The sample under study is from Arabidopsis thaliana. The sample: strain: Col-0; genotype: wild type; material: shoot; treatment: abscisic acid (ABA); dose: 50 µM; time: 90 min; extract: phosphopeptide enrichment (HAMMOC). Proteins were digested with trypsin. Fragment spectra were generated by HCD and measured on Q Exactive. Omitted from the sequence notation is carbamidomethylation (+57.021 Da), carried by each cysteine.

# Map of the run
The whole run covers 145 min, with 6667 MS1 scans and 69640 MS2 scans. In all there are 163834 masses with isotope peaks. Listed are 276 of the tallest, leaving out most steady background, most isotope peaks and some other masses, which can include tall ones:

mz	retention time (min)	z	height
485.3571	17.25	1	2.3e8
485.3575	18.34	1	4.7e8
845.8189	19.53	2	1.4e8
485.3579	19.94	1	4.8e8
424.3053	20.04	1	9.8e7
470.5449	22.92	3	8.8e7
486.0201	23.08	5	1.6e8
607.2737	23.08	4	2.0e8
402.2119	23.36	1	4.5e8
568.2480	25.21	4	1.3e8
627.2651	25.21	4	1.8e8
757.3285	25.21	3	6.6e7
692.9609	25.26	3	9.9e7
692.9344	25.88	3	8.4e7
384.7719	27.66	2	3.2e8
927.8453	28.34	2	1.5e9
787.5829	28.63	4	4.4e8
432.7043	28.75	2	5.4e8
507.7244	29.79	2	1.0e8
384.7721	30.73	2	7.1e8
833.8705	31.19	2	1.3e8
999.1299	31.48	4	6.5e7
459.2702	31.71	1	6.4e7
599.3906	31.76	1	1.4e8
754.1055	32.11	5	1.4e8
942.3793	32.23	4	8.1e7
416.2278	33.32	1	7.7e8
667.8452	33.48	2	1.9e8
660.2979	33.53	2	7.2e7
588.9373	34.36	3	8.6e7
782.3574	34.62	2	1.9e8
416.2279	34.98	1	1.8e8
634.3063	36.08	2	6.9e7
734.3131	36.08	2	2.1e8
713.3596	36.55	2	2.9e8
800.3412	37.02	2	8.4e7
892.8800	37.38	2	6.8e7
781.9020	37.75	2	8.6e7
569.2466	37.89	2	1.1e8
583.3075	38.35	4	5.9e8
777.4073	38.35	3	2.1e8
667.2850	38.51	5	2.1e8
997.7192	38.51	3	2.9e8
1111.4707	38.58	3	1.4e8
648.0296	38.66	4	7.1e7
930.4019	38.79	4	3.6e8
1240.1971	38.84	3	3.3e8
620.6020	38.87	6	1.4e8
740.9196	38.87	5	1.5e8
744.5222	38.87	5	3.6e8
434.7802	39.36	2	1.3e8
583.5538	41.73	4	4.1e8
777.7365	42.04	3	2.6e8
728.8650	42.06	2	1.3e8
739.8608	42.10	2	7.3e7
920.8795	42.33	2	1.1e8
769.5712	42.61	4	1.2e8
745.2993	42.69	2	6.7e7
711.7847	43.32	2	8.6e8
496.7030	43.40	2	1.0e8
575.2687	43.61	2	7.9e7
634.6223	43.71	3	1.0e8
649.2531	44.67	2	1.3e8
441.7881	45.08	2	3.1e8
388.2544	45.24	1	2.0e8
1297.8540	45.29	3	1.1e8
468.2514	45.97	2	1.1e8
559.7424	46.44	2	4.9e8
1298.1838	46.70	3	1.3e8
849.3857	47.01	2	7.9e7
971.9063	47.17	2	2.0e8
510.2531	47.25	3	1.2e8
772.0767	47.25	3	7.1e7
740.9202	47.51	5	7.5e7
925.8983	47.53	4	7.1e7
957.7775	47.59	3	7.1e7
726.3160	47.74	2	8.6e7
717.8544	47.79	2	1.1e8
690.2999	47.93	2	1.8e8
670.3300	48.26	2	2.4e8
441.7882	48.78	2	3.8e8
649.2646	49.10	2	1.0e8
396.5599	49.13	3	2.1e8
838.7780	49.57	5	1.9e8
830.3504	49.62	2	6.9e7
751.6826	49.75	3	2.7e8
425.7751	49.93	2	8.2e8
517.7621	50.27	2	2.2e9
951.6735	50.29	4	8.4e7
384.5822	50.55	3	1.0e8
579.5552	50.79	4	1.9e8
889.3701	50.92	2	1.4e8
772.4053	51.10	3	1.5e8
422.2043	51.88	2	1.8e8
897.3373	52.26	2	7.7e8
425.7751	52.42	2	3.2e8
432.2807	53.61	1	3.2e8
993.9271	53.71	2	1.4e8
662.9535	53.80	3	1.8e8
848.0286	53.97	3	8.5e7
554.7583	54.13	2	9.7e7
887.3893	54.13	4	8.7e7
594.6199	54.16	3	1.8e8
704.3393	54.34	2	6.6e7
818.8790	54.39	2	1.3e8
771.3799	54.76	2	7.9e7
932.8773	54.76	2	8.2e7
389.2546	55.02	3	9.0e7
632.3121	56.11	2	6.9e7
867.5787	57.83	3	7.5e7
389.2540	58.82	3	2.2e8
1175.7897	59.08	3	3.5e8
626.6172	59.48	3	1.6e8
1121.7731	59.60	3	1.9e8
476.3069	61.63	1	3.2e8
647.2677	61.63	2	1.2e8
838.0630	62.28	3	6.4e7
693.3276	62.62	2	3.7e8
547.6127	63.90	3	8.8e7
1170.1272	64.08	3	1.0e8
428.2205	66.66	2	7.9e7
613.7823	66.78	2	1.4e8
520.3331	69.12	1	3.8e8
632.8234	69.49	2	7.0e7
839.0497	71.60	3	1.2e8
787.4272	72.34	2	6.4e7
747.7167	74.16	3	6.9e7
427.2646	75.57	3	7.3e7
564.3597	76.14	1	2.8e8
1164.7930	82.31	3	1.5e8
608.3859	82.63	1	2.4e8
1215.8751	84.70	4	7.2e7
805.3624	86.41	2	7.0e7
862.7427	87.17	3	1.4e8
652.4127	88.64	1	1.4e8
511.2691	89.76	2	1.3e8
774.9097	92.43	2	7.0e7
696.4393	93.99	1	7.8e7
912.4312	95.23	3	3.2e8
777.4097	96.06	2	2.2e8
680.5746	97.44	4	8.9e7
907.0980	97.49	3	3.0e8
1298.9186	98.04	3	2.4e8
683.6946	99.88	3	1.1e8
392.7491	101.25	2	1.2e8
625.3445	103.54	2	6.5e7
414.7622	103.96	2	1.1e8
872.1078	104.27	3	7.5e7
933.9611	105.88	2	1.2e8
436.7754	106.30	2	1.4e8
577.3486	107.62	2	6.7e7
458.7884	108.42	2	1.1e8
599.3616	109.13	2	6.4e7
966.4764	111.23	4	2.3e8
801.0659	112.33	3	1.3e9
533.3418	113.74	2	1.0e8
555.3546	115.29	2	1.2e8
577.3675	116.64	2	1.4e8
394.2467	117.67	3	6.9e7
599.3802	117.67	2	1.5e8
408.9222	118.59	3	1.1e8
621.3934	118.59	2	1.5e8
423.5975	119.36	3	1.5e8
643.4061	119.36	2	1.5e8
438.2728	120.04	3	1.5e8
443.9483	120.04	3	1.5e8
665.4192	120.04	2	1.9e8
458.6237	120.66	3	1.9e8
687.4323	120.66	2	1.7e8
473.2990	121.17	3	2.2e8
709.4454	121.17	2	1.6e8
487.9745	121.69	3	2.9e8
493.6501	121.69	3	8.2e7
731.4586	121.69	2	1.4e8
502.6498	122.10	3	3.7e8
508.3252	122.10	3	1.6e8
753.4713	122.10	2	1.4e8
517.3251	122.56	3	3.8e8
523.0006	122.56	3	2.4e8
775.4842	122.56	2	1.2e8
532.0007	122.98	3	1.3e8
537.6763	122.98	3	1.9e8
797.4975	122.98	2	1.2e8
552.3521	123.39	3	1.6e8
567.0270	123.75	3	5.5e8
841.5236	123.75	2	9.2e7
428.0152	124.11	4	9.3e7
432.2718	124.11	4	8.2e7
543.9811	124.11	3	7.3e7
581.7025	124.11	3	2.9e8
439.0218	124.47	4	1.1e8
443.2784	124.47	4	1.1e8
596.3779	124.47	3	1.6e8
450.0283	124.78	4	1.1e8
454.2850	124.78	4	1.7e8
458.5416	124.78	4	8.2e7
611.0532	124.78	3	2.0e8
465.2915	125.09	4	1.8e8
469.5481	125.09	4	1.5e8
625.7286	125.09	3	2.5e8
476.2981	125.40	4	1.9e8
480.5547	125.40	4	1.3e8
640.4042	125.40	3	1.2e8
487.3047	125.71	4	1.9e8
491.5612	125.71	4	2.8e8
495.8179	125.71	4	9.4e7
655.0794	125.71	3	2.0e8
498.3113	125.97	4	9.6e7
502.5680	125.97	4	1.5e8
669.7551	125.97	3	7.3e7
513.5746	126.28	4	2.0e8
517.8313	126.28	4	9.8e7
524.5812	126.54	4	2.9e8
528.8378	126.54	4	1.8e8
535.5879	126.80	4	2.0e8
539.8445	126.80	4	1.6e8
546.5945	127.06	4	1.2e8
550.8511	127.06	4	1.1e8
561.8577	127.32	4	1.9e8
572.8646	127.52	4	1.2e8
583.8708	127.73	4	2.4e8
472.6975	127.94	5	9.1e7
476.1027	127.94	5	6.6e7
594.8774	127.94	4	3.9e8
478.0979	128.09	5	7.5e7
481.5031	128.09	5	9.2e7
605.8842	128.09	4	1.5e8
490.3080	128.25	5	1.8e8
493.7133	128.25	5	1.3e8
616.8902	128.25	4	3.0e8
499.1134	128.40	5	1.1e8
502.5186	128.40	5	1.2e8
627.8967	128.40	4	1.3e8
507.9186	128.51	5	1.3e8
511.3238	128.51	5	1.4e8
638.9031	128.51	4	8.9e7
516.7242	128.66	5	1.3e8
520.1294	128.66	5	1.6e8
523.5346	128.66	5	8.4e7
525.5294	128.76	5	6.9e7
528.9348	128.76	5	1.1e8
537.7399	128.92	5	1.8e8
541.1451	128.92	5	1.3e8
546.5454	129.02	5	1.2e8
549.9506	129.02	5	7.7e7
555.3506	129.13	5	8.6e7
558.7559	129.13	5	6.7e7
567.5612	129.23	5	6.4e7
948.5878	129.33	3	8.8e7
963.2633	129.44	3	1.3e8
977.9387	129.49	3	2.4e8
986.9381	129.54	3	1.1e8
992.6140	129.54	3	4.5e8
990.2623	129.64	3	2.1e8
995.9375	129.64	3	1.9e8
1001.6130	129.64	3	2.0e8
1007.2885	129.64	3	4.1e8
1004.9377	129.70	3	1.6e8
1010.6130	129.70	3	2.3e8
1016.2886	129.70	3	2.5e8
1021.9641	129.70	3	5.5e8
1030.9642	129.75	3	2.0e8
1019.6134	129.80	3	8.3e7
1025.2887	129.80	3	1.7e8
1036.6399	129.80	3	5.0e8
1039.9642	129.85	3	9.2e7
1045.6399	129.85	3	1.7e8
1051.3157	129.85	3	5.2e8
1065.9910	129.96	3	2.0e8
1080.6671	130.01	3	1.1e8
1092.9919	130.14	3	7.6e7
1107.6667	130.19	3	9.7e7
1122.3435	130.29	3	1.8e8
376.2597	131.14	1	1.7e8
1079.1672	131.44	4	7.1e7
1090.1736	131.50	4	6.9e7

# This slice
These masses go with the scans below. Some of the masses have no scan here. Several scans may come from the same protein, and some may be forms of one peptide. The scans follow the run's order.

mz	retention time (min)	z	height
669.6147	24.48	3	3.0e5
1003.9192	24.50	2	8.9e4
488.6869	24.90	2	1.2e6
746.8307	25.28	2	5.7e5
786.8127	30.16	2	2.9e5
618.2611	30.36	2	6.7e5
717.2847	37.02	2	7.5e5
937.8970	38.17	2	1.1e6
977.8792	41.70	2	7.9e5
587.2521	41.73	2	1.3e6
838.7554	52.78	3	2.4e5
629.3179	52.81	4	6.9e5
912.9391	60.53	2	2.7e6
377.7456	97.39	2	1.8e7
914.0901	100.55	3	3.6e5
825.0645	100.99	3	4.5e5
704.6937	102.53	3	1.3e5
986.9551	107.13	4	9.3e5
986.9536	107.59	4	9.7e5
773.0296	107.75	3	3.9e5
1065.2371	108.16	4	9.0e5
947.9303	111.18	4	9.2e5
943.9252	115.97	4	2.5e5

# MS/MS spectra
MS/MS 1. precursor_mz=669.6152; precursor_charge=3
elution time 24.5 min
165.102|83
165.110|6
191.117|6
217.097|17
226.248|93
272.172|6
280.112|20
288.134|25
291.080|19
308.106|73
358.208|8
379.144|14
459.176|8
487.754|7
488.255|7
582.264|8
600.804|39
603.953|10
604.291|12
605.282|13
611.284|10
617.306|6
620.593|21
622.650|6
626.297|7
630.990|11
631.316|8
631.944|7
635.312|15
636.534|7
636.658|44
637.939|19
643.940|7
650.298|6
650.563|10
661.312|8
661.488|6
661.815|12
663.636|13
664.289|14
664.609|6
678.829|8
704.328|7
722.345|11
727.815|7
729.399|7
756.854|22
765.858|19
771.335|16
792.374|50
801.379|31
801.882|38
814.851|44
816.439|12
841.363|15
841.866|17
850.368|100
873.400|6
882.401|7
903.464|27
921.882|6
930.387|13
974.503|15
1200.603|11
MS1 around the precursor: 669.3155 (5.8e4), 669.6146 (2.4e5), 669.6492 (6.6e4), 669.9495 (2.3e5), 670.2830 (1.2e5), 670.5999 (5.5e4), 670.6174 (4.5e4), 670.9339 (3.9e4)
Labelled peaks: 358.208 y3 +PNK; 729.399 y6 +SQR; 816.439 y7 +S; 903.464 y8 +S; 974.503 y9 +A; 487.754 y9 2+; 1200.603 y11 +PE; 600.804 y11 2+; 727.815 y13 2+ +SS[Phospho]; 771.335 y14 2+ +S; 814.851 y15 2+ +S; 850.368 y16 2+ +A; 930.387 y17 2+ +C; 620.593 y17 3+; 308.106 b2 +FC; 379.144 b3 +A; 635.312 y12-H3PO4 2+; 678.829 y13-H3PO4 2+; 722.345 y14-H3PO4 2+; 765.858 y15-H3PO4 2+; 801.379 y16-H3PO4 2+; 841.363 y16-H2O 2+; 280.112 a2; 488.255 y9 2+ isotope; 801.882 y16-H3PO4 2+ isotope; 841.866 y16-H2O 2+ isotope
Rank 1: FCASSSS[Phospho]PEASSSQRPNK
Certainty: fairly high, 95%
Protein: AAA+ ATPase domain-containing protein (At4g02480, A0A178UYB6)

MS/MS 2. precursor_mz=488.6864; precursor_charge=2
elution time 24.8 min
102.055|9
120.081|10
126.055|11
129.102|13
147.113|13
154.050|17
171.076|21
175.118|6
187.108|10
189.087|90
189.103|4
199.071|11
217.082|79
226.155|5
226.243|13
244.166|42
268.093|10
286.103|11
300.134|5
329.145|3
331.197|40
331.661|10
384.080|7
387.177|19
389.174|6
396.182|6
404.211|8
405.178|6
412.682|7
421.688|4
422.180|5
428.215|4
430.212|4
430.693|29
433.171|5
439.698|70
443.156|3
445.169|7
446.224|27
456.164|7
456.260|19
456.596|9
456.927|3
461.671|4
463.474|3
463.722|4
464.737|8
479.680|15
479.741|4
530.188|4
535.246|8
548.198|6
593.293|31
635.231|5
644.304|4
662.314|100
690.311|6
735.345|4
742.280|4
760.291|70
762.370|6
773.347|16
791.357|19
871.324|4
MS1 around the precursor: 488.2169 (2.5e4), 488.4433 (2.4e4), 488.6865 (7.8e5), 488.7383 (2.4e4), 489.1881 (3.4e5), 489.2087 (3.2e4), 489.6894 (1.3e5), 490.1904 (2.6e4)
Labelled peaks: 147.113 y1 +K; 244.166 y2 +P; 331.197 y3 +S; 446.224 y4 +D; 593.293 y5 +F; 760.291 y6 +S[Phospho]; 445.169 y7 2+ +E; 217.082 b2 +SE; 384.080 b3 +S[Phospho]; 129.102 y1-H2O; 226.155 y2-H2O; 428.215 y4-H2O; 662.314 y6-H3PO4; 742.280 y6-H2O; 331.661 y6-H3PO4 2+; 791.357 y7-H3PO4; 871.324 y7-H2O; 396.182 y7-H3PO4 2+; 199.071 b2-H2O; 286.103 b3-H3PO4; 433.171 b4-H3PO4; 548.198 b5-H3PO4; 635.231 b6-H3PO4; 189.087 a2; 439.698 prec-H3PO4 2+; 479.680 prec-H2O 2+; 102.055 immonium E; 120.081 immonium F
Rank 1: SES[Phospho]FDSPK
Certainty: high, 99%
Protein: Protein unc-13 homolog (PATROL1, Q8RX56)

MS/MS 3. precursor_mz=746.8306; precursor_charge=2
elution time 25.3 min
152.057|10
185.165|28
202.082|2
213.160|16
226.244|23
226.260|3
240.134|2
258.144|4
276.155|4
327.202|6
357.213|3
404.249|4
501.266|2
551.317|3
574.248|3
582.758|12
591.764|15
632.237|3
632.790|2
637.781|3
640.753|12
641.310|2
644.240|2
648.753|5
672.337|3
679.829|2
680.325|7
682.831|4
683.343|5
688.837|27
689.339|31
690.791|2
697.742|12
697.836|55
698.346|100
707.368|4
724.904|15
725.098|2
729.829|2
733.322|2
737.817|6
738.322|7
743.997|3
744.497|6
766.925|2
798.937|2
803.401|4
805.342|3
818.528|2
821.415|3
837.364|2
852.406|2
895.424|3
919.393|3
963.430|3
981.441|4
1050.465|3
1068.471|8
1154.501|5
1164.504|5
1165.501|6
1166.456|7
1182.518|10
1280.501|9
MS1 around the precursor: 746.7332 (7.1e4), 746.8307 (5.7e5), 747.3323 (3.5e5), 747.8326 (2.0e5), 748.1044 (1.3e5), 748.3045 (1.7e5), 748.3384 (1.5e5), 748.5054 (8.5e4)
Labelled peaks: 276.155 y2 +EK; 404.249 y3 +K; 551.317 y4 +F; 805.342 y6 +SS[Phospho]; 919.393 y7 +N; 1166.456 y9 +SC; 1280.501 y10 +N; 640.753 y10 2+; 213.160 b2 +LV; 327.202 b3 +N; 258.144 y2-H2O; 707.368 y6-H3PO4; 821.415 y7-H3PO4; 981.441 y8-H3PO4; 1068.471 y9-H3PO4; 1182.518 y10-H3PO4; 591.764 y10-H3PO4 2+; 632.237 y10-NH3 2+; 185.165 a2; 697.836 prec-H3PO4 2+; 737.817 prec-H2O 2+; 738.322 prec-NH3 2+
Rank 1: LVNSCNSS[Phospho]FKEK
Certainty: low, 55%
Also possible: LVNSCNS[Phospho]SFKEK (low, 45%)
The doubt is over which residue is modified.
Protein: Protein PHYTOCHROME KINASE SUBSTRATE 1 (PKS1, Q9SWI1)

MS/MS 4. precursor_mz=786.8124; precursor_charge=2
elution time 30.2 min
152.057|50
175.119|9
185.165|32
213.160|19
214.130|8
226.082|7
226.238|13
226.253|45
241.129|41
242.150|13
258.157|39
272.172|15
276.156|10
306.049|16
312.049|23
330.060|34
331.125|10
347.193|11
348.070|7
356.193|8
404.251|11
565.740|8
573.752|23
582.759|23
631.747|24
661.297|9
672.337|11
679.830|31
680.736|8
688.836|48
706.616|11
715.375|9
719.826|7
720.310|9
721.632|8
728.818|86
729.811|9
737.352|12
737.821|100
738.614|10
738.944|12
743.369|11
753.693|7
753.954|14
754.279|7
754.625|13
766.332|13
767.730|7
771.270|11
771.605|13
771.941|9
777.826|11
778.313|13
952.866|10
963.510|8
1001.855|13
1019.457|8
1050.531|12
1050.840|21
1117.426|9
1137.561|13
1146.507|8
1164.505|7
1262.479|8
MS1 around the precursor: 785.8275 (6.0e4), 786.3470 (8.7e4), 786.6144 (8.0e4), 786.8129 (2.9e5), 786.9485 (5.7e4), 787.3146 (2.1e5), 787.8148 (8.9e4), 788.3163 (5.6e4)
Labelled peaks: 276.156 y2 +EK; 404.251 y3 +K; 680.736 y10 2+; 213.160 b2 +LV; 1262.479 y10-H3PO4; 631.747 y10-H3PO4 2+; 185.165 a2; 737.821 prec-H3PO4 2+; 778.313 prec-NH3 2+
Rank 1: LVNS[Phospho]CNS[Phospho]SFKEK
Certainty: very low, 35%
Also possible: LVNSCNS[Phospho]S[Phospho]FKEK (very low, 30%); LVNS[Phospho]CNSS[Phospho]FKEK (very low, 25%)
The doubt is over which residue is modified.
Protein: Protein PHYTOCHROME KINASE SUBSTRATE 1 (PKS1, Q9SWI1)

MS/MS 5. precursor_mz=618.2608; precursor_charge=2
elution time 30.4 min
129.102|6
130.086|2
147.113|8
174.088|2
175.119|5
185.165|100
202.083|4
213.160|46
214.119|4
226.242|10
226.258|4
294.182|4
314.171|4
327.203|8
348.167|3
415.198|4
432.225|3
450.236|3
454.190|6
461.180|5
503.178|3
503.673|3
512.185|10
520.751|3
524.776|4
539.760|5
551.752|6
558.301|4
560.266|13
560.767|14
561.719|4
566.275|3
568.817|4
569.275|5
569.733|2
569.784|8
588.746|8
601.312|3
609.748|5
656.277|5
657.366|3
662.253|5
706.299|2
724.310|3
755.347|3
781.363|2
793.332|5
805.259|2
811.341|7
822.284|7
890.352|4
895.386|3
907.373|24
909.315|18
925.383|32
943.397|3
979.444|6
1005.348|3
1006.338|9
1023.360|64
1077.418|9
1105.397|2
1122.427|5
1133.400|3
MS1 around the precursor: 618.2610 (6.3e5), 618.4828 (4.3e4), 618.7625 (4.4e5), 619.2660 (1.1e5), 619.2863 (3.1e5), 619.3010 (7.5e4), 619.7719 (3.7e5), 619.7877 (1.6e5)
Labelled peaks: 147.113 y1 +K; 294.182 y2 +F; 461.180 y3 +S[Phospho]; 662.253 y5 +NS; 822.284 y6 +C; 909.315 y7 +S; 1023.360 y8 +N; 512.185 y8 2+; 1122.427 y9 +V; 561.719 y9 2+; 213.160 b2 +LV; 327.203 b3 +N; 129.102 y1-H2O; 130.086 y1-NH3; 450.236 y4-H3PO4; 724.310 y6-H3PO4; 805.259 y6-NH3; 811.341 y7-H3PO4; 925.383 y8-H3PO4; 1005.348 y8-H2O; 1006.338 y8-NH3; 503.178 y8-H2O 2+; 503.673 y8-NH3 2+; 1105.397 y9-NH3; 185.165 a2; 569.275 prec-H3PO4 2+; 609.748 prec-NH3 2+; 174.088 int NS-CO; 202.083 int NS; 214.119 int VN
Rank 1: LVNSCNSS[Phospho]FK
Certainty: fairly high, 90%
Also possible: LVNSCNS[Phospho]SFK (very low, 10%)
The doubt is over which residue is modified.
Protein: Protein PHYTOCHROME KINASE SUBSTRATE 1 (PKS1, Q9SWI1)

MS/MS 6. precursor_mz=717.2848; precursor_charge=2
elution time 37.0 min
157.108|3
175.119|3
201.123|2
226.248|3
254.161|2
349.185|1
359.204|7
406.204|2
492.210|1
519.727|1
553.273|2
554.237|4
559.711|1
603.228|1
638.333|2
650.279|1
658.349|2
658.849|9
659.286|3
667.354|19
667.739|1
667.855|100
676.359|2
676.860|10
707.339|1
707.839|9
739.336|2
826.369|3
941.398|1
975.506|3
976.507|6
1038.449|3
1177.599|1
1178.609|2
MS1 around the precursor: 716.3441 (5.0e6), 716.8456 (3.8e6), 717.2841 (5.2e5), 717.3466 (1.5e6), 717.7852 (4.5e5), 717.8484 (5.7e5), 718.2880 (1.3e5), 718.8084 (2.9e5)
Labelled peaks: 175.119 y1 +R; 349.185 y3 +SS; 406.204 y4 +G; 553.273 y5 +F; 739.336 y7 +GE; 826.369 y8 +S; 941.398 y9 +D; 1038.449 y10 +P; 519.727 y10 2+; 603.228 y11 2+ +S[Phospho]; 157.108 y1-H2O; 554.237 y11-H3PO4 2+; 201.123 a2
Rank 1: EVS[Phospho]PDSGEFGSSR
Certainty: fairly high, 90%
Protein: hypothetical protein (AT9943_LOCUS7823, A0A7G2EE86)

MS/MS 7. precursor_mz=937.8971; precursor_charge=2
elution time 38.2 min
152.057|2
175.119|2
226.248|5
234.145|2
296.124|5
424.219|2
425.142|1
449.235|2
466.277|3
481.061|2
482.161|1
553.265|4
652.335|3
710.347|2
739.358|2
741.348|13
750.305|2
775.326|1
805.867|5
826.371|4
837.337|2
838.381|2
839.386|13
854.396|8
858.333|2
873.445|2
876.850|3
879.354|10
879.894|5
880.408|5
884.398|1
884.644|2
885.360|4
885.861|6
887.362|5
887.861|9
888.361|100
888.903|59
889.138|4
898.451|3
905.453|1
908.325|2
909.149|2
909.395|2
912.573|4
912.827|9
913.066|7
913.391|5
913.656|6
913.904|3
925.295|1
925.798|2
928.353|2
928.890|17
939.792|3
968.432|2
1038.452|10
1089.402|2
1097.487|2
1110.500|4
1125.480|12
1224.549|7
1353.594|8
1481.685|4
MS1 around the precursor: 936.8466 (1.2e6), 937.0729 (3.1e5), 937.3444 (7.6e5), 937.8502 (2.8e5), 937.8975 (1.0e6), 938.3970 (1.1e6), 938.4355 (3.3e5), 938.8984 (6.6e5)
Against scan 6, the neutral mass is about 441.22 Da heavier. Shared peaks include scan 6's y1, y8 and y10.
Labelled peaks: 175.119 y1 +R; 826.371 y8; 1038.452 y10 +PD; 1125.480 y11 +S; 1224.549 y12 +V; 1353.594 y13 +E; 1481.685 y14 +K; 741.348 y14 2+; 805.867 y15 2+ +E; 854.396 y16 2+ +P; 750.305 b6; 837.337 b7 +S; 296.124 b3-H3PO4; 424.219 b4-H3PO4; 652.335 b6-H3PO4; 739.358 b7-H3PO4; 888.903 prec-H3PO4 2+; 928.890 prec-H2O 2+
Rank 1: S[Phospho]PEKEVSPDSGEFGSSR
Certainty: high, 99%
Protein: hypothetical protein (AT9943_LOCUS7823, A0A7G2EE86)

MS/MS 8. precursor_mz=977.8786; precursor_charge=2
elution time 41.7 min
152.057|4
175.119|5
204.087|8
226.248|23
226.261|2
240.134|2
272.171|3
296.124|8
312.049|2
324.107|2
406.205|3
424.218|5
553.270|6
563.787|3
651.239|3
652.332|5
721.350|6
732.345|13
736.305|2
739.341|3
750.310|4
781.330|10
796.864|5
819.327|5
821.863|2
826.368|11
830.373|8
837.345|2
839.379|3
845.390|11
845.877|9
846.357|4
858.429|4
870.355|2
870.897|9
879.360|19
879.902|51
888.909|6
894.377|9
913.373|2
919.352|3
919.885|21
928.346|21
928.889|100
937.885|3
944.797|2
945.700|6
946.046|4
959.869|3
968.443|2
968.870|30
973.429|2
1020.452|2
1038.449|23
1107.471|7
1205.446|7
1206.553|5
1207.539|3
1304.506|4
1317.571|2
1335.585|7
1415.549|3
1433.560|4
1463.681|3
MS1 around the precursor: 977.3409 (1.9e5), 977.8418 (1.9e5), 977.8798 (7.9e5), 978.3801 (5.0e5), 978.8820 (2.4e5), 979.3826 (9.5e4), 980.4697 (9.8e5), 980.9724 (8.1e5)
Compared with scan 7, this peptide measures about 79.96 Da heavier. The peaks in common include scan 7's b6, y1, y8 and y10. Moved by the same mass, divided by the ion's charge: scan 7's y11 to 1205.446, y12 to 1304.506, y13 to 1433.560, y14 2+ to 781.330, y16 2+ to 894.377.
Labelled peaks: 175.119 y1 +R; 406.205 y4 +GSS; 553.270 y5 +F; 739.341 y7 +GE; 826.368 y8 +S; 1038.449 y10 +PD; 1205.446 y11 +S[Phospho]; 1304.506 y12 +V; 1433.560 y13 +E; 781.330 y14 2+ +K; 894.377 y16 2+ +PE; 651.239 b5; 750.310 b6 +V; 1107.471 y11-H3PO4; 1335.585 y13-H3PO4; 1415.549 y13-H2O; 1463.681 y14-H3PO4; 732.345 y14-H3PO4 2+; 796.864 y15-H3PO4 2+; 837.345 y15-NH3 2+; 845.390 y16-H3PO4 2+; 296.124 b3-H3PO4; 424.218 b4-H3PO4; 652.332 b6-H3PO4; 819.327 b7-H3PO4; 928.889 prec-H3PO4 2+; 968.870 prec-H2O 2+
Rank 1: S[Phospho]PEKEVS[Phospho]PDSGEFGSSR
Certainty: high, 99%
Protein: hypothetical protein (AT9943_LOCUS7823, A0A7G2EE86)

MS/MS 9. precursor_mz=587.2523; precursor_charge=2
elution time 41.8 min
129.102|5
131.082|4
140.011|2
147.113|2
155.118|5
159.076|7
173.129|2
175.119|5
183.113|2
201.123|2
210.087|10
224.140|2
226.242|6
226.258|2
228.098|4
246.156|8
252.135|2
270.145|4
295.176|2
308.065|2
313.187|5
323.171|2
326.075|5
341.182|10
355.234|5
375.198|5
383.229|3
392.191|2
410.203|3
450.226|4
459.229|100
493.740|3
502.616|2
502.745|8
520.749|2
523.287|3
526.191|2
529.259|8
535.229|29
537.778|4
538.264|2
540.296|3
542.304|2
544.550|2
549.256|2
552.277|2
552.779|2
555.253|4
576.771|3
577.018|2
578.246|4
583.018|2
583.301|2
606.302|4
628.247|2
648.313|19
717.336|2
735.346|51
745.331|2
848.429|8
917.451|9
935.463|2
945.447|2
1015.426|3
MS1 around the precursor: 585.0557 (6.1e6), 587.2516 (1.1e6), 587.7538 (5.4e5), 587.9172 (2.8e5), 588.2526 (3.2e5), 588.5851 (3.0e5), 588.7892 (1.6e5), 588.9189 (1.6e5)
Labelled peaks: 175.119 y1 +R; 246.156 y2 +A; 375.198 y3 +E; 535.229 y4 +C; 648.313 y5 +I; 735.346 y6 +S; 848.429 y7 +L; 1015.426 y8 +S[Phospho]; 159.076 b2 +AS; 326.075 b3 +S[Phospho]; 526.191 b5 +LS; 717.336 y6-H2O; 917.451 y8-H3PO4; 459.229 y8-H3PO4 2+; 502.745 y9-H3PO4 2+; 228.098 b3-H3PO4; 308.065 b3-H2O; 341.182 b4-H3PO4; 131.082 a2; 538.264 prec-H3PO4 2+; 578.246 prec-H2O 2+; 173.129 int LS-CO; 183.113 int LS-H2O; 201.123 int LS
Rank 1: ASS[Phospho]LSICEAR
Certainty: high, 99%
Protein: AAA+ ATPase domain-containing protein (At4g02480, A0A178UYB6)

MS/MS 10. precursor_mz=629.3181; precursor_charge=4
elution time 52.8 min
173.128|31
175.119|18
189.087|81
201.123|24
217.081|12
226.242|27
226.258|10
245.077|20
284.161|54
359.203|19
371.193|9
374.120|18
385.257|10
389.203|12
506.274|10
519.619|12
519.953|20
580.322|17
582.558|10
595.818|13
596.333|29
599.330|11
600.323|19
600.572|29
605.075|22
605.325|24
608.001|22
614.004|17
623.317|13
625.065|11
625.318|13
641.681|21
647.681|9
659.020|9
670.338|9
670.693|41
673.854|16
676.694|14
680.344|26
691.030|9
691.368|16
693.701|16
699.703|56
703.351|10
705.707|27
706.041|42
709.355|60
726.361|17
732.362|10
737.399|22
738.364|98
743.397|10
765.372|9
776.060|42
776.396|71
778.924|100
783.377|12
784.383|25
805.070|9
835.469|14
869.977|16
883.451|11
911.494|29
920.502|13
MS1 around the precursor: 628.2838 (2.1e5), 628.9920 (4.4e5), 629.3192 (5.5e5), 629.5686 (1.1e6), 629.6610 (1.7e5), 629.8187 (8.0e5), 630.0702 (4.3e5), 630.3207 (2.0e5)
Labelled peaks: 175.119 y1 +R; 605.325 y10 2+; 673.854 y11 2+ +H; 778.924 y13 2+ +PL; 519.619 y13 3+; 835.469 y14 2+ +L; 680.344 y17 3+ +TTS[Phospho]; 709.355 y18 3+ +S; 738.364 y19 3+ +S; 776.060 y20 3+ +L; 805.070 y21 3+ +S; 189.087 b2 +TS; 389.203 b4 +LS; 869.977 y15-H3PO4 2+; 920.502 y16-H3PO4 2+; 284.161 b3-H2O; 371.193 b4-H2O; 625.065 prec-NH3 4+; 173.128 int SL-CO; 201.123 int SL; 519.953 y13 3+ isotope; 625.318 prec-NH3 4+ isotope; 776.396 y20 3+ isotope
Rank 1: TSLSSTTS[Phospho]LPLHQTRPINHSTR
Certainty: fairly high, 90%
Also possible: TSLSSTT[Phospho]SLPLHQTRPINHSTR (very low, 5%)
The doubt is over which residue is modified.
Protein: U-box domain-containing protein 39 (PUB39, Q9STT1)
Likely co-fragmented peptide: DEEVNYFPSR (2+, m/z 628.28): 245.077 b2; 359.203 y3; 374.120 b3; 506.274 y4; 783.377 y6

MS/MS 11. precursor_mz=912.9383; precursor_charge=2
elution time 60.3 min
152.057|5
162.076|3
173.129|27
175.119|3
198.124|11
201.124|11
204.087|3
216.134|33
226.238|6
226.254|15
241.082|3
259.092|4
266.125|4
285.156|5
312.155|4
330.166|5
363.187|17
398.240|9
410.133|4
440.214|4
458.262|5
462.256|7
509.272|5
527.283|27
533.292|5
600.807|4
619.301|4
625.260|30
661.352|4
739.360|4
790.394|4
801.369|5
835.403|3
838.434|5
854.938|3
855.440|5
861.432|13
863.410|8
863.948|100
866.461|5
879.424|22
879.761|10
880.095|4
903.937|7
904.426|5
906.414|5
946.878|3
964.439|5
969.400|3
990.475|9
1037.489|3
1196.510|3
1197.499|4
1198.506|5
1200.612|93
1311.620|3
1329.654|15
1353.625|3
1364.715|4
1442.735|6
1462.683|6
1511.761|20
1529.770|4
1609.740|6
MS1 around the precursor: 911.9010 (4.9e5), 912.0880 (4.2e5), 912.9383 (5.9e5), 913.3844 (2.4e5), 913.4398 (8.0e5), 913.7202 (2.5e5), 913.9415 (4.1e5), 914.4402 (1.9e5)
Labelled peaks: 363.187 y3 +SEK; 462.256 y4 +V; 533.292 y5 +A; 661.352 y6 +Q; 790.394 y7 +E; 861.432 y8 +A; 990.475 y9 +E; 1200.612 y11 +PL; 600.807 y11 2+; 1329.654 y12 +E; 1442.735 y13 +L; 1609.740 y14 +S[Phospho]; 216.134 b2 +SK; 625.260 b5 +S[Phospho]LE; 835.403 b7 +PL; 964.439 b8 +E; 1462.683 b13; 1511.761 y14-H3PO4; 198.124 b2-H2O; 285.156 b3-H3PO4; 398.240 b4-H3PO4; 527.283 b5-H3PO4; 866.461 b8-H3PO4; 1364.715 b13-H3PO4; 863.948 prec-H3PO4 2+; 903.937 prec-H2O 2+; 904.426 prec-NH3 2+; 410.133 int S[Phospho]LE
Rank 1: SKS[Phospho]LEPLEAEQAVSEK
Certainty: fairly high, 95%
Also possible: S[Phospho]KSLEPLEAEQAVSEK (very low, 5%)
The doubt is over which residue is modified.
Protein: hypothetical protein (AT9943_LOCUS7823, A0A7G2EE86)

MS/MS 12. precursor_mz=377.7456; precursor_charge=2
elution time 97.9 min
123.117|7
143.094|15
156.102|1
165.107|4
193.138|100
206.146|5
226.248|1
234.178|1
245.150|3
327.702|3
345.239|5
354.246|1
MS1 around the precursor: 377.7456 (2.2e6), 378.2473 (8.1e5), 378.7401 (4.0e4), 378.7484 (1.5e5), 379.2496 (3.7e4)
Labelled peaks: nothing assigned
Rank 1: unknown

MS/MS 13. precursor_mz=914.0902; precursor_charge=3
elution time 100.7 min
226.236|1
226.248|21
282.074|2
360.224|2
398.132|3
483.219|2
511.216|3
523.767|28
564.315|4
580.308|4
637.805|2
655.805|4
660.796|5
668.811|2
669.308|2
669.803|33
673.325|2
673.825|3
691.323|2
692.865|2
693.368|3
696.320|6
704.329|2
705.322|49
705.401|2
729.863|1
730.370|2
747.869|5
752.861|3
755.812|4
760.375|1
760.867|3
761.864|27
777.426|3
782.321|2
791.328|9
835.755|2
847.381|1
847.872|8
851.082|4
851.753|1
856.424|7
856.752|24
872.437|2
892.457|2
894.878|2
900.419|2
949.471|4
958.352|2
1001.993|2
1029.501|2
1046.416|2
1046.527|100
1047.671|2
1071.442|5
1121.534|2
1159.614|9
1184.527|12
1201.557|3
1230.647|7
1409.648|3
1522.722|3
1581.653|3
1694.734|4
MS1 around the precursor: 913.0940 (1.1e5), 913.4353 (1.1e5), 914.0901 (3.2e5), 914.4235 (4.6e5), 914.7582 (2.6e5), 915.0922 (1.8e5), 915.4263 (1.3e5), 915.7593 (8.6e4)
Labelled peaks: 1046.527 y9; 523.767 y9 2+; 1159.614 y10 +L; 580.308 y10 2+; 1029.501 y9-NH3
Rank 1: FIQET[Phospho]DLS[Phospho]NLPYLQAVMKEGQR
Certainty: low, 55%
Protein: Cytochrome P450, family 705, subfamily A, polypeptide 27 (CYP705A27, F4I6I6), if the peptide is right

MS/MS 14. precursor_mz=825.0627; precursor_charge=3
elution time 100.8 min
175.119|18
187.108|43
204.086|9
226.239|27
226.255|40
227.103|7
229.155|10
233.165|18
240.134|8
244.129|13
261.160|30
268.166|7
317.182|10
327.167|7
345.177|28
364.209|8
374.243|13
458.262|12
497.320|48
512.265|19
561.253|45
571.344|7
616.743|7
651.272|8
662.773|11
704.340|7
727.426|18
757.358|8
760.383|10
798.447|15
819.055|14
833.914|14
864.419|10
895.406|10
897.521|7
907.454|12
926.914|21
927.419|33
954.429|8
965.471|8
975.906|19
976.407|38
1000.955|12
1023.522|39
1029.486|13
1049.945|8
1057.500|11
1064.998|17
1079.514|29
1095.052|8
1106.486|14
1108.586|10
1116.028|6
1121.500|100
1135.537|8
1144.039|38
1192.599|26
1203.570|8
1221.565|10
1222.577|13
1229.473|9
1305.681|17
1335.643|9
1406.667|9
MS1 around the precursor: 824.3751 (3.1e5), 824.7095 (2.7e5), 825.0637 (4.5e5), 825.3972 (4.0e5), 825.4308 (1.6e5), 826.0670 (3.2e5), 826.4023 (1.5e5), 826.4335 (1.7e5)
Labelled peaks: 175.119 y1 +R; 497.320 y4 +PPK; 895.406 y8; 1121.500 y10 +PE; 561.253 y10 2+; 1335.643 y12 +TI; 1406.667 y13 +A; 760.383 y14 2+ +L; 833.914 y15 2+ +F; 907.454 y16 2+ +F; 1029.486 y18 2+ +DE; 1064.998 y19 2+ +A; 1144.039 y21 2+ +GT; 187.108 b2 +SV; 244.129 b3 +G; 345.177 b4 +T; 954.429 b9; 1023.522 y10-H3PO4; 512.265 y10-H3PO4 2+; 1095.052 y21-H3PO4 2+; 327.167 b4-H2O; 317.182 a4; 819.055 prec-H2O 3+; 227.103 int PE; 233.165 int FL-CO; 261.160 int FL
Rank 1: SVGTADEFFLATIPESSGS[Phospho]PPKR
Certainty: low, 60%
Also possible: SVGTADEFFLATIPES[Phospho]SGSPPKR (very low, 20%); SVGTADEFFLATIPESS[Phospho]GSPPKR (very low, 15%)
The doubt is over which residue is modified.
Protein: Protein unc-13 homolog (PATROL1, Q8RX56)

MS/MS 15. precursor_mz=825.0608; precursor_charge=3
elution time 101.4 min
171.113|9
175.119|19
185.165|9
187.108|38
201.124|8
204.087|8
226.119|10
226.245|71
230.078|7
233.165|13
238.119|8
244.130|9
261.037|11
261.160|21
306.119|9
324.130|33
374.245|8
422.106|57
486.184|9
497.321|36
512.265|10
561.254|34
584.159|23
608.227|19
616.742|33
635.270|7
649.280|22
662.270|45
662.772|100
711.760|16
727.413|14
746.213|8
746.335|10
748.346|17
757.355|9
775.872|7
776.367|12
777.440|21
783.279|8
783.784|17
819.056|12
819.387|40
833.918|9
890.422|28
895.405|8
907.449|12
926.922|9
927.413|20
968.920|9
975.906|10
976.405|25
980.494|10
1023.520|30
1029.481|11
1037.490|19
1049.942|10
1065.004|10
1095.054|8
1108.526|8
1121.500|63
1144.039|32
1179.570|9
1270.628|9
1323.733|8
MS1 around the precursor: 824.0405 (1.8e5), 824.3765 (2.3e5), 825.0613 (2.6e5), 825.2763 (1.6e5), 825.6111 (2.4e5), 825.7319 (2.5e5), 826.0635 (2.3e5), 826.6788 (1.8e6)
Labelled peaks: 175.119 y1 +R; 497.321 y4 +PPK; 895.405 y8; 1121.500 y10 +PE; 561.254 y10 2+; 833.918 y15 2+; 907.449 y16 2+ +F; 1029.481 y18 2+ +DE; 1065.004 y19 2+ +A; 1144.039 y21 2+ +GT; 187.108 b2 +SV; 244.130 b3 +G; 1023.520 y10-H3PO4; 512.265 y10-H3PO4 2+; 980.494 y18-H3PO4 2+; 1095.054 y21-H3PO4 2+; 226.119 b3-H2O; 819.056 prec-H2O 3+; 819.387 prec-NH3 3+
Rank 1: SVGTADEFFLATIPESSGS[Phospho]PPKR
Certainty: low, 55%
Also possible: SVGTADEFFLATIPES[Phospho]SGSPPKR (very low, 15%); SVGTADEFFLATIPESS[Phospho]GSPPKR (very low, 15%)
The doubt is over which residue is modified.
Protein: Protein unc-13 homolog (PATROL1, Q8RX56)

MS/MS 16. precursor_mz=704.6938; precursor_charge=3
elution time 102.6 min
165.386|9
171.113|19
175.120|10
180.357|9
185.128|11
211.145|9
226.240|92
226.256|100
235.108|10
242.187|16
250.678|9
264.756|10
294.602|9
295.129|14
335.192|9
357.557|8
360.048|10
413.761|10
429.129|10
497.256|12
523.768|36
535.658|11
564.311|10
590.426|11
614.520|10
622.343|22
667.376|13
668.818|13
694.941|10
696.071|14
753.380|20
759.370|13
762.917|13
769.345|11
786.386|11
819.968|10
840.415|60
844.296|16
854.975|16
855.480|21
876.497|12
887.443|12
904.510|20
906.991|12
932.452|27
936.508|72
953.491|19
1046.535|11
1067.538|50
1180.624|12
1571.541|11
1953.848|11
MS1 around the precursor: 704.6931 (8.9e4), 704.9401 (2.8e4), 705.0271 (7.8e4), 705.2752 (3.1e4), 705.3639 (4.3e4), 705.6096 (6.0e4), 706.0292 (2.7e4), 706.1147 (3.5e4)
Labelled peaks: 335.192 y3 +TSK; 622.343 y6 +SSI; 753.380 y7 +M; 840.415 y8 +S; 953.491 y9 +I; 1067.538 y10 +N; 1180.624 y11 +I; 171.113 b2 +AV; 932.452 b10
Rank 1: AVATEAGANFINISMSSITSK
Certainty: fairly high, 90%
Protein: AAA+ ATPase domain-containing protein (At4g02480, A0A178UYB6)

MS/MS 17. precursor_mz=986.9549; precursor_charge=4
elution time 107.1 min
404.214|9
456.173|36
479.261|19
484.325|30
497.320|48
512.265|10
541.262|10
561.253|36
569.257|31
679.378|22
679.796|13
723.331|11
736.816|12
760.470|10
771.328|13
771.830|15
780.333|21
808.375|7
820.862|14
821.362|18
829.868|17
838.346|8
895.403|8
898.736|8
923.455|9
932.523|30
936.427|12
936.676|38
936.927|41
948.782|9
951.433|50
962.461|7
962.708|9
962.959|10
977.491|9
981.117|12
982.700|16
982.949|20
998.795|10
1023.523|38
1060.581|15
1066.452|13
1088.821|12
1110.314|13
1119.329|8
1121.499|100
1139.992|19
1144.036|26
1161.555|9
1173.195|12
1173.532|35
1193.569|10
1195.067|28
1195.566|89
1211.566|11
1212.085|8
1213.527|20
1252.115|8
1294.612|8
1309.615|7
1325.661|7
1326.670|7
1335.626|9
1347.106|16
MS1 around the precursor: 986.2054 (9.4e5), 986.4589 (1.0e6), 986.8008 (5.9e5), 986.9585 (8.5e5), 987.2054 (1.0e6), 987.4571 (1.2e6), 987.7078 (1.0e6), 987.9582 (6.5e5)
Labelled peaks: 497.320 y4; 808.375 y7 +SGS[Phospho]; 895.403 y8 +S; 1121.499 y10 +PE; 561.253 y10 2+; 1335.626 y12 +TI; 1144.036 y21 2+; 1193.569 y22 2+ +V; 998.795 y27 3+; 838.346 b7; 951.433 b8 +L; 679.796 b11 2+ +PYM[Oxidation]; 736.816 b12 2+ +N; 780.333 b13 2+ +S; 829.868 b14 2+ +V; 1066.452 b19 2+; 1139.992 b20 2+ +F; 1213.527 b21 2+ +F; 1023.523 y10-H3PO4; 512.265 y10-H3PO4 2+; 962.959 y17-H2O 2+; 771.328 b13-H2O 2+; 820.862 b14-H2O 2+; 821.362 b14-NH3 2+; 1347.106 b24-H2O 2+; 962.461 prec-H3PO4 4+; 982.700 prec-NH3 4+; 771.830 b13-H2O 2+ isotope; 962.708 prec-H3PO4 4+ isotope; 982.949 prec-NH3 4+ isotope
Rank 1: DYHDHIGLPYM[Oxidation]NSVGTADEFFLATIPESSGS[Phospho]PPKR
Certainty: medium, 80%
Also possible: DYHDHIGLPYM[Oxidation]NSVGTADEFFLATIPESS[Phospho]GSPPKR (very low, 10%)
The doubt is over which residue is modified.
Protein: Protein unc-13 homolog (PATROL1, Q8RX56)

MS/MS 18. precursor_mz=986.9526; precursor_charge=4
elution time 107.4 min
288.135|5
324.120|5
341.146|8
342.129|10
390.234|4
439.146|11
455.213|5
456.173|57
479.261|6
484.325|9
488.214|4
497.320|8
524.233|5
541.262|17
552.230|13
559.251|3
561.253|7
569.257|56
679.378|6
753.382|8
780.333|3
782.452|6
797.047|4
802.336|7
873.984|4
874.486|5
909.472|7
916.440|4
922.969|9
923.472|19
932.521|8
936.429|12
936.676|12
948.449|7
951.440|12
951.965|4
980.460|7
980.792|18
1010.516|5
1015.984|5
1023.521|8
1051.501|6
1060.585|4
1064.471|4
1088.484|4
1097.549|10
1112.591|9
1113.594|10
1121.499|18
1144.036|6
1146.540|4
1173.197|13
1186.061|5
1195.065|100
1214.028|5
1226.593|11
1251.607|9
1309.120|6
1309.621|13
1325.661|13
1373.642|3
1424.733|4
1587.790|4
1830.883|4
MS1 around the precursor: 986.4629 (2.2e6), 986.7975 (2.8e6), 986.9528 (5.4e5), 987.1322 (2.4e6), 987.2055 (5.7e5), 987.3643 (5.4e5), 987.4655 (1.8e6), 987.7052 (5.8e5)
Labelled peaks: 497.320 y4; 1121.499 y10; 561.253 y10 2+; 1144.036 y21 2+; 951.440 b8; 780.333 b13 2+; 1023.521 y10-H3PO4
Rank 1: DYHDHIGLPYM[Oxidation]NSVGTADEFFLATIPESSGS[Phospho]PPKR
Certainty: low, 45%
Also possible: DYHDHIGLPYM[Oxidation]NSVGTADEFFLATIPESS[Phospho]GSPPKR (very low, 5%); DYHDHIGLPYM[Oxidation]NSVGTADEFFLATIPES[Phospho]SGSPPKR (very low, 5%)
The doubt is over which residue is modified.
Protein: Protein unc-13 homolog (PATROL1, Q8RX56), if the peptide is right

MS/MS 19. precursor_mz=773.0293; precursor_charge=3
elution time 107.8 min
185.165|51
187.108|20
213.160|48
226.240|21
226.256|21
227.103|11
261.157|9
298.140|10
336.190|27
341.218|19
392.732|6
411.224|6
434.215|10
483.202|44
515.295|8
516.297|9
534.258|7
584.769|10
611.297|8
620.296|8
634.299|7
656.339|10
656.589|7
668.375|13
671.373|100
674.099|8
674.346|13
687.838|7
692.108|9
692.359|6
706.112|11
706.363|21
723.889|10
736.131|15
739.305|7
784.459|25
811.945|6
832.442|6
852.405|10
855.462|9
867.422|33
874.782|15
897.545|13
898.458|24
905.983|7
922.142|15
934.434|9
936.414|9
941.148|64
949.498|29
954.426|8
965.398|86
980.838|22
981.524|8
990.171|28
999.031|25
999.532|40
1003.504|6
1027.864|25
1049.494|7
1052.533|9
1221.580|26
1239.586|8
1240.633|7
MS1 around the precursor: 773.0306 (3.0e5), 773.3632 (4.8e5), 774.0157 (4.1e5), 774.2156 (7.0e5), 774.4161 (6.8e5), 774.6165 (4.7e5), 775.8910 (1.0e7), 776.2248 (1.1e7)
Labelled peaks: 341.218 y3 +PPK; 739.305 y7; 965.398 y9 +PE; 483.202 y9 2+; 187.108 b2 +SV; 954.426 b9; 1239.586 b12 +LAT; 867.422 y9-H3PO4; 434.215 y9-H3PO4 2+; 936.414 b9-H2O; 1049.494 b10-H2O; 1221.580 b12-H2O
Rank 1: SVGTADEFFLATIPESSGS[Phospho]PPK
Certainty: low, 50%
Also possible: SVGTADEFFLATIPES[Phospho]SGSPPK (very low, 25%); SVGTADEFFLATIPESS[Phospho]GSPPK (very low, 15%)
The doubt is over which residue is modified.
Protein: Protein unc-13 homolog (PATROL1, Q8RX56)

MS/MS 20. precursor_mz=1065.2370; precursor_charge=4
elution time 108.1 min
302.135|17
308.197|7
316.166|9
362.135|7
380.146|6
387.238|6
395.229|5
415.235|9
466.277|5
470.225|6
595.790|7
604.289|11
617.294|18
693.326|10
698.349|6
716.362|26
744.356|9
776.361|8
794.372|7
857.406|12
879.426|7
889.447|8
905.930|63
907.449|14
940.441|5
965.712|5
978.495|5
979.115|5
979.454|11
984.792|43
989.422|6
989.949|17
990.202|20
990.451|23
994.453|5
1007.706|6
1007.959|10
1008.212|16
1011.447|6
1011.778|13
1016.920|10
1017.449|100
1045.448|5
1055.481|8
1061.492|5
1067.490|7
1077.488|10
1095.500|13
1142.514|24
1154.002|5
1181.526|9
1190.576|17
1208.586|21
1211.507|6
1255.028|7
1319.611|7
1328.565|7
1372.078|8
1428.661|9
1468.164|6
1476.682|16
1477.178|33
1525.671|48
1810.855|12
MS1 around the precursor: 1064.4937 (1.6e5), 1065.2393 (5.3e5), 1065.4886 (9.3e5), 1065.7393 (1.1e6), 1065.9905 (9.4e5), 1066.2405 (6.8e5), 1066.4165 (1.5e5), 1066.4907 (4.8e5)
Labelled peaks: 857.406 y14 2+; 1810.855 y15 +P; 905.930 y15 2+; 604.289 y15 3+; 989.422 y16 2+ +S[Phospho]; 1154.002 y19 2+ +SNQ; 1211.507 y20 2+ +D; 1255.028 y21 2+ +S; 1328.565 y22 2+ +F; 1372.078 y23 2+ +S; 1525.671 y26 2+ +PPL; 1017.449 y26 3+; 1181.526 y30 3+; 1319.611 y34 3+; 989.949 y34 4+; 1007.706 y35 4+ +A; 302.135 b3 +TEA; 470.225 b5 +PA; 617.294 b6 +F; 716.362 b7 +V; 879.426 b8 +Y; 994.453 b9 +D; 1095.500 b10 +T; 1208.586 b11 +L; 940.441 y16-H3PO4 2+; 1061.492 y18-H3PO4 2+; 1476.682 y26-H3PO4 2+; 698.349 b7-H2O; 1077.488 b10-H2O; 1190.576 b11-H2O; 308.197 int LPP; 316.166 int PAF; 362.135 int YDT-H2O; 380.146 int YDT; 395.229 int PPLS; 415.235 int PAFV; 693.326 int PAFVYD; 990.202 y34 4+ isotope; 990.451 y34 4+ 2nd isotope; 1007.959 y35 4+ isotope; 1008.212 y35 4+ 2nd isotope; 1477.178 y26-H3PO4 2+ isotope
Rank 1: TEAPAFVYDTLPPLSFSDSNQS[Phospho]PPPTHEESHQYSVFR
Certainty: fairly high, 90%
Protein: polynucleotide adenylyltransferase (Q9FHZ9)

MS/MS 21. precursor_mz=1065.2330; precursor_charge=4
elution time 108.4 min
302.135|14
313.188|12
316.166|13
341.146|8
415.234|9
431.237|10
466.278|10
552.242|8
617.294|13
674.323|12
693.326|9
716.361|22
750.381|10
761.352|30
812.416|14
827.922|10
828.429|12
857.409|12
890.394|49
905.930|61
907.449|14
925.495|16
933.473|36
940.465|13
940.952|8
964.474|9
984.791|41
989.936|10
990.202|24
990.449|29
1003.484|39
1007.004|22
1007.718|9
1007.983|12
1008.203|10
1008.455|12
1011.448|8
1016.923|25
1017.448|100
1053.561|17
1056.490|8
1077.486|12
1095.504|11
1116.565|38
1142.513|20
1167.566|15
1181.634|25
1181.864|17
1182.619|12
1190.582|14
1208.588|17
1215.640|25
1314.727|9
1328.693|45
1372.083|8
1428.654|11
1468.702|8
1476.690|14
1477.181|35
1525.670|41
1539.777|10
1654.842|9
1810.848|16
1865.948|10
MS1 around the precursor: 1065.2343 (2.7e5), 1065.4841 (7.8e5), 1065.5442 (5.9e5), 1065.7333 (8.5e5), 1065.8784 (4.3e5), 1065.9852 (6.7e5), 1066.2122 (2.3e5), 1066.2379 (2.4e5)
Labelled peaks: 857.409 y14 2+; 1810.848 y15 +P; 905.930 y15 2+; 1372.083 y23 2+; 1525.670 y26 2+ +PPL; 1017.448 y26 3+; 302.135 b3 +TEA; 617.294 b6 +PAF; 716.361 b7 +V; 1095.504 b10 +YDT; 1208.588 b11 +L; 1476.690 y26-H3PO4 2+; 1077.486 b10-H2O; 1190.582 b11-H2O; 316.166 int PAF; 415.234 int PAFV; 693.326 int PAFVYD; 1477.181 y26-H3PO4 2+ isotope
Rank 1: TEAPAFVYDTLPPLSFSDSNQS[Phospho]PPPTHEESHQYSVFR
Certainty: very low, 30%
Also possible: TEAPAFVYDTLPPLSFS[Phospho]DSNQSPPPTHEESHQYSVFR (very low, 10%); TEAPAFVYDTLPPLS[Phospho]FSDSNQSPPPTHEESHQYSVFR (very low, 10%); TEAPAFVYDTLPPLSFSDS[Phospho]NQSPPPTHEESHQYSVFR (very low, 10%)
The doubt is over which residue is modified.
Protein: polynucleotide adenylyltransferase (Q9FHZ9), if the peptide is right
Likely co-fragmented peptide: IQAIQEELQQFPNPNEVVLLESNEQQR (3+, m/z 1065.21): 313.188 b3; 431.237 y3; 674.323 y5; 761.352 y6; 812.416 b7; 890.394 y7; 925.495 b8; 1003.484 y8; 1053.561 b9; 1116.565 y9; 1215.640 y10; 1328.693 b11; 1539.777 b13; 1654.842 y14; 1865.948 y16

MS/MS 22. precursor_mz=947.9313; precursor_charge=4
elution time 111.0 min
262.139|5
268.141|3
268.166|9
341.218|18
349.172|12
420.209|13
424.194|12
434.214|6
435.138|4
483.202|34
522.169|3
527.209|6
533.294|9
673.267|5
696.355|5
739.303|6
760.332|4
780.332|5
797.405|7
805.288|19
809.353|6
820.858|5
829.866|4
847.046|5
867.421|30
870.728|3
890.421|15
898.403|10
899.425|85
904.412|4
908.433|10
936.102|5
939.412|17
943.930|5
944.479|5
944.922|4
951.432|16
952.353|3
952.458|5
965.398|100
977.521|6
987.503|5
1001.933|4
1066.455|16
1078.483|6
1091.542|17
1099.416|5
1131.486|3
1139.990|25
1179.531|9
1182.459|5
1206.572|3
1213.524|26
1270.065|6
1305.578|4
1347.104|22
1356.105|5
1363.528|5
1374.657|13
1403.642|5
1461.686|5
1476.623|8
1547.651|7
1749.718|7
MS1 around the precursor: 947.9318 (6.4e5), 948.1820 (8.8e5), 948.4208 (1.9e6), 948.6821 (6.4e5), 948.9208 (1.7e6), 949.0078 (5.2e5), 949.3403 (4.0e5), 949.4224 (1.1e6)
Labelled peaks: 341.218 y3 +PPK; 739.303 y7; 965.398 y9 +PE; 483.202 y9 2+; 1078.483 y10 +I; 1179.531 y11 +T; 951.432 b8; 780.332 b13 2+; 829.866 b14 2+ +V; 1001.933 b18 2+; 1066.455 b19 2+ +E; 1139.990 b20 2+ +F; 760.332 b20 3+; 1213.524 b21 2+ +F; 809.353 b21 3+; 1270.065 b22 2+ +L; 847.046 b22 3+; 1305.578 b23 2+ +A; 870.728 b23 3+; 1356.105 b24 2+ +T; 904.412 b24 3+; 867.421 y9-H3PO4; 434.214 y9-H3PO4 2+; 820.858 b14-H2O 2+; 1131.486 b20-NH3 2+; 1347.104 b24-H2O 2+; 1403.642 b25-H2O 2+; 268.166 int GLP
Rank 1: DYHDHIGLPYM[Oxidation]NSVGTADEFFLATIPESSGS[Phospho]PPK
Certainty: medium, 65%
Also possible: DYHDHIGLPYM[Oxidation]NSVGTADEFFLATIPESS[Phospho]GSPPK (very low, 10%); DYHDHIGLPYM[Oxidation]NSVGTADEFFLATIPES[Phospho]SGSPPK (very low, 10%)
The doubt is over which residue is modified.
Protein: Protein unc-13 homolog (PATROL1, Q8RX56)

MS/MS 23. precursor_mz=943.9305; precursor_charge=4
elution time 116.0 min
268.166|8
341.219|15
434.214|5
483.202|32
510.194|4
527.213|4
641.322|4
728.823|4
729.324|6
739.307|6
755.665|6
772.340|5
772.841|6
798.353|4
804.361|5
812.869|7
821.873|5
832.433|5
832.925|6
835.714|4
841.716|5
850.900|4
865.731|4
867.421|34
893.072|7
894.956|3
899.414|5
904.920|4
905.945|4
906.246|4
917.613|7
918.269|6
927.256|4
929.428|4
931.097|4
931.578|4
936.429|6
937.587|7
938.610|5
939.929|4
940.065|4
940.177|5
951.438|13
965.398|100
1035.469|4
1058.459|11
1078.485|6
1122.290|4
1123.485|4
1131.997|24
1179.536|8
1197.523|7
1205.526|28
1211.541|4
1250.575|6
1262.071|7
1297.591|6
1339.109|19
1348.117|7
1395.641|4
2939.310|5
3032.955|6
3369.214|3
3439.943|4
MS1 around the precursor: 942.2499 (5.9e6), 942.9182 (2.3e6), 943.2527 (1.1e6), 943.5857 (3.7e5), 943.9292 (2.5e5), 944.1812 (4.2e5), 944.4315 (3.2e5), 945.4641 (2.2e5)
Labelled peaks: 341.219 y3 +PPK; 739.307 y7; 965.398 y9 +PE; 483.202 y9 2+; 1078.485 y10 +I; 1179.536 y11 +T; 1250.575 y12 +A; 951.438 b8; 1211.541 b10 +PY; 728.823 b12 2+ +MN; 772.340 b13 2+ +S; 821.873 b14 2+ +V; 936.429 b17 2+ +GTA; 1058.459 b19 2+ +DE; 1131.997 b20 2+ +F; 1205.526 b21 2+ +F; 1262.071 b22 2+ +L; 841.716 b22 3+; 1297.591 b23 2+ +A; 1348.117 b24 2+ +T; 641.322 y7-H3PO4; 867.421 y9-H3PO4; 434.214 y9-H3PO4 2+; 812.869 b14-H2O 2+; 1123.485 b20-NH3 2+; 1339.109 b24-H2O 2+; 1395.641 b25-H2O 2+; 268.166 int GLP; 729.324 b12 2+ isotope; 772.841 b13 2+ isotope
Rank 1: DYHDHIGLPYMNSVGTADEFFLATIPESSGS[Phospho]PPK
Certainty: low, 60%
Also possible: DYHDHIGLPYMNSVGTADEFFLATIPES[Phospho]SGSPPK (very low, 15%); DYHDHIGLPYMNSVGTADEFFLATIPESS[Phospho]GSPPK (very low, 15%)
The doubt is over which residue is modified.
Protein: Protein unc-13 homolog (PATROL1, Q8RX56)

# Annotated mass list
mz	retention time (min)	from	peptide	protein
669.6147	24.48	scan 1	FCASSSS[Phospho]PEASSSQRPNK	AAA+ ATPase domain-containing protein (A0A178UYB6)
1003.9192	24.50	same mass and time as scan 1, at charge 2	FCASSSS[Phospho]PEASSSQRPNK	AAA+ ATPase domain-containing protein (A0A178UYB6)
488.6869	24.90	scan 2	SES[Phospho]FDSPK	PATROL1
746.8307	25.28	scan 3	LVNSCNSS[Phospho]FKEK (site uncertain)	PKS1
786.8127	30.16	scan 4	LVNS[Phospho]CNS[Phospho]SFKEK (site uncertain)	PKS1
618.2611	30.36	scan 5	LVNSCNSS[Phospho]FK (site uncertain)	PKS1
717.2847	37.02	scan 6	EVS[Phospho]PDSGEFGSSR	hypothetical protein (A0A7G2EE86)
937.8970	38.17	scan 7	S[Phospho]PEKEVSPDSGEFGSSR	hypothetical protein (A0A7G2EE86)
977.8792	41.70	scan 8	S[Phospho]PEKEVS[Phospho]PDSGEFGSSR	hypothetical protein (A0A7G2EE86)
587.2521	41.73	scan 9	ASS[Phospho]LSICEAR	AAA+ ATPase domain-containing protein (A0A178UYB6)
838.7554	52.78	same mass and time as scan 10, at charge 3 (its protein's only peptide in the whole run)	TSLSSTTS[Phospho]LPLHQTRPINHSTR (site uncertain)	PUB39 (rests on one peptide)
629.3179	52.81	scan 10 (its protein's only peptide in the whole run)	TSLSSTTS[Phospho]LPLHQTRPINHSTR (site uncertain)	PUB39 (rests on one peptide)
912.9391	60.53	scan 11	SKS[Phospho]LEPLEAEQAVSEK (site uncertain)	hypothetical protein (A0A7G2EE86)
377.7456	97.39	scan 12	no label	-
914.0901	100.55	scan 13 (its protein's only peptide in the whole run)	FIQET[Phospho]DLS[Phospho]NLPYLQAVMKEGQR (uncertain)	CYP705A27, if the peptide is right (rests on one peptide)
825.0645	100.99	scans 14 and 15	SVGTADEFFLATIPESSGS[Phospho]PPKR (site uncertain)	PATROL1
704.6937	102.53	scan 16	AVATEAGANFINISMSSITSK	AAA+ ATPase domain-containing protein (A0A178UYB6)
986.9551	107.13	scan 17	DYHDHIGLPYM[Oxidation]NSVGTADEFFLATIPESSGS[Phospho]PPKR (site uncertain)	PATROL1
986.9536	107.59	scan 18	DYHDHIGLPYM[Oxidation]NSVGTADEFFLATIPESSGS[Phospho]PPKR (only a guess)	PATROL1, if the peptide is right
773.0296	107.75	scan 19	SVGTADEFFLATIPESSGS[Phospho]PPK (site uncertain)	PATROL1
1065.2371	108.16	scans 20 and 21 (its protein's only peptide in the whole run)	TEAPAFVYDTLPPLSFSDSNQS[Phospho]PPPTHEESHQYSVFR	polynucleotide adenylyltransferase (Q9FHZ9) (rests on one peptide)
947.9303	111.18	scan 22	DYHDHIGLPYM[Oxidation]NSVGTADEFFLATIPESSGS[Phospho]PPK (site uncertain)	PATROL1
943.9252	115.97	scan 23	DYHDHIGLPYMNSVGTADEFFLATIPESSGS[Phospho]PPK (site uncertain)	PATROL1

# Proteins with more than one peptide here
- Scans 1, 9 and 16: 3 peptides of AAA+ ATPase domain-containing protein (At4g02480, A0A178UYB6). These scans cover residues 14-31, 257-266 and 1017-1037 of its 1265 residues.
- Scans 2, 14, 15, 17, 19, 22 and 23: 5 peptides of Protein unc-13 homolog (PATROL1, Q8RX56). These scans cover residues 73-107 and 140-147 of its 1101 residues. Scan 18 may belong here too.
- Scans 3, 4 and 5: 2 peptides of Protein PHYTOCHROME KINASE SUBSTRATE 1 (PKS1, Q9SWI1). These scans cover residues 149-160 of its 439 residues.
- Scans 6, 7, 8 and 11: 3 peptides of hypothetical protein (AT9943_LOCUS7823, A0A7G2EE86). These scans cover residues 419-451 of its 891 residues.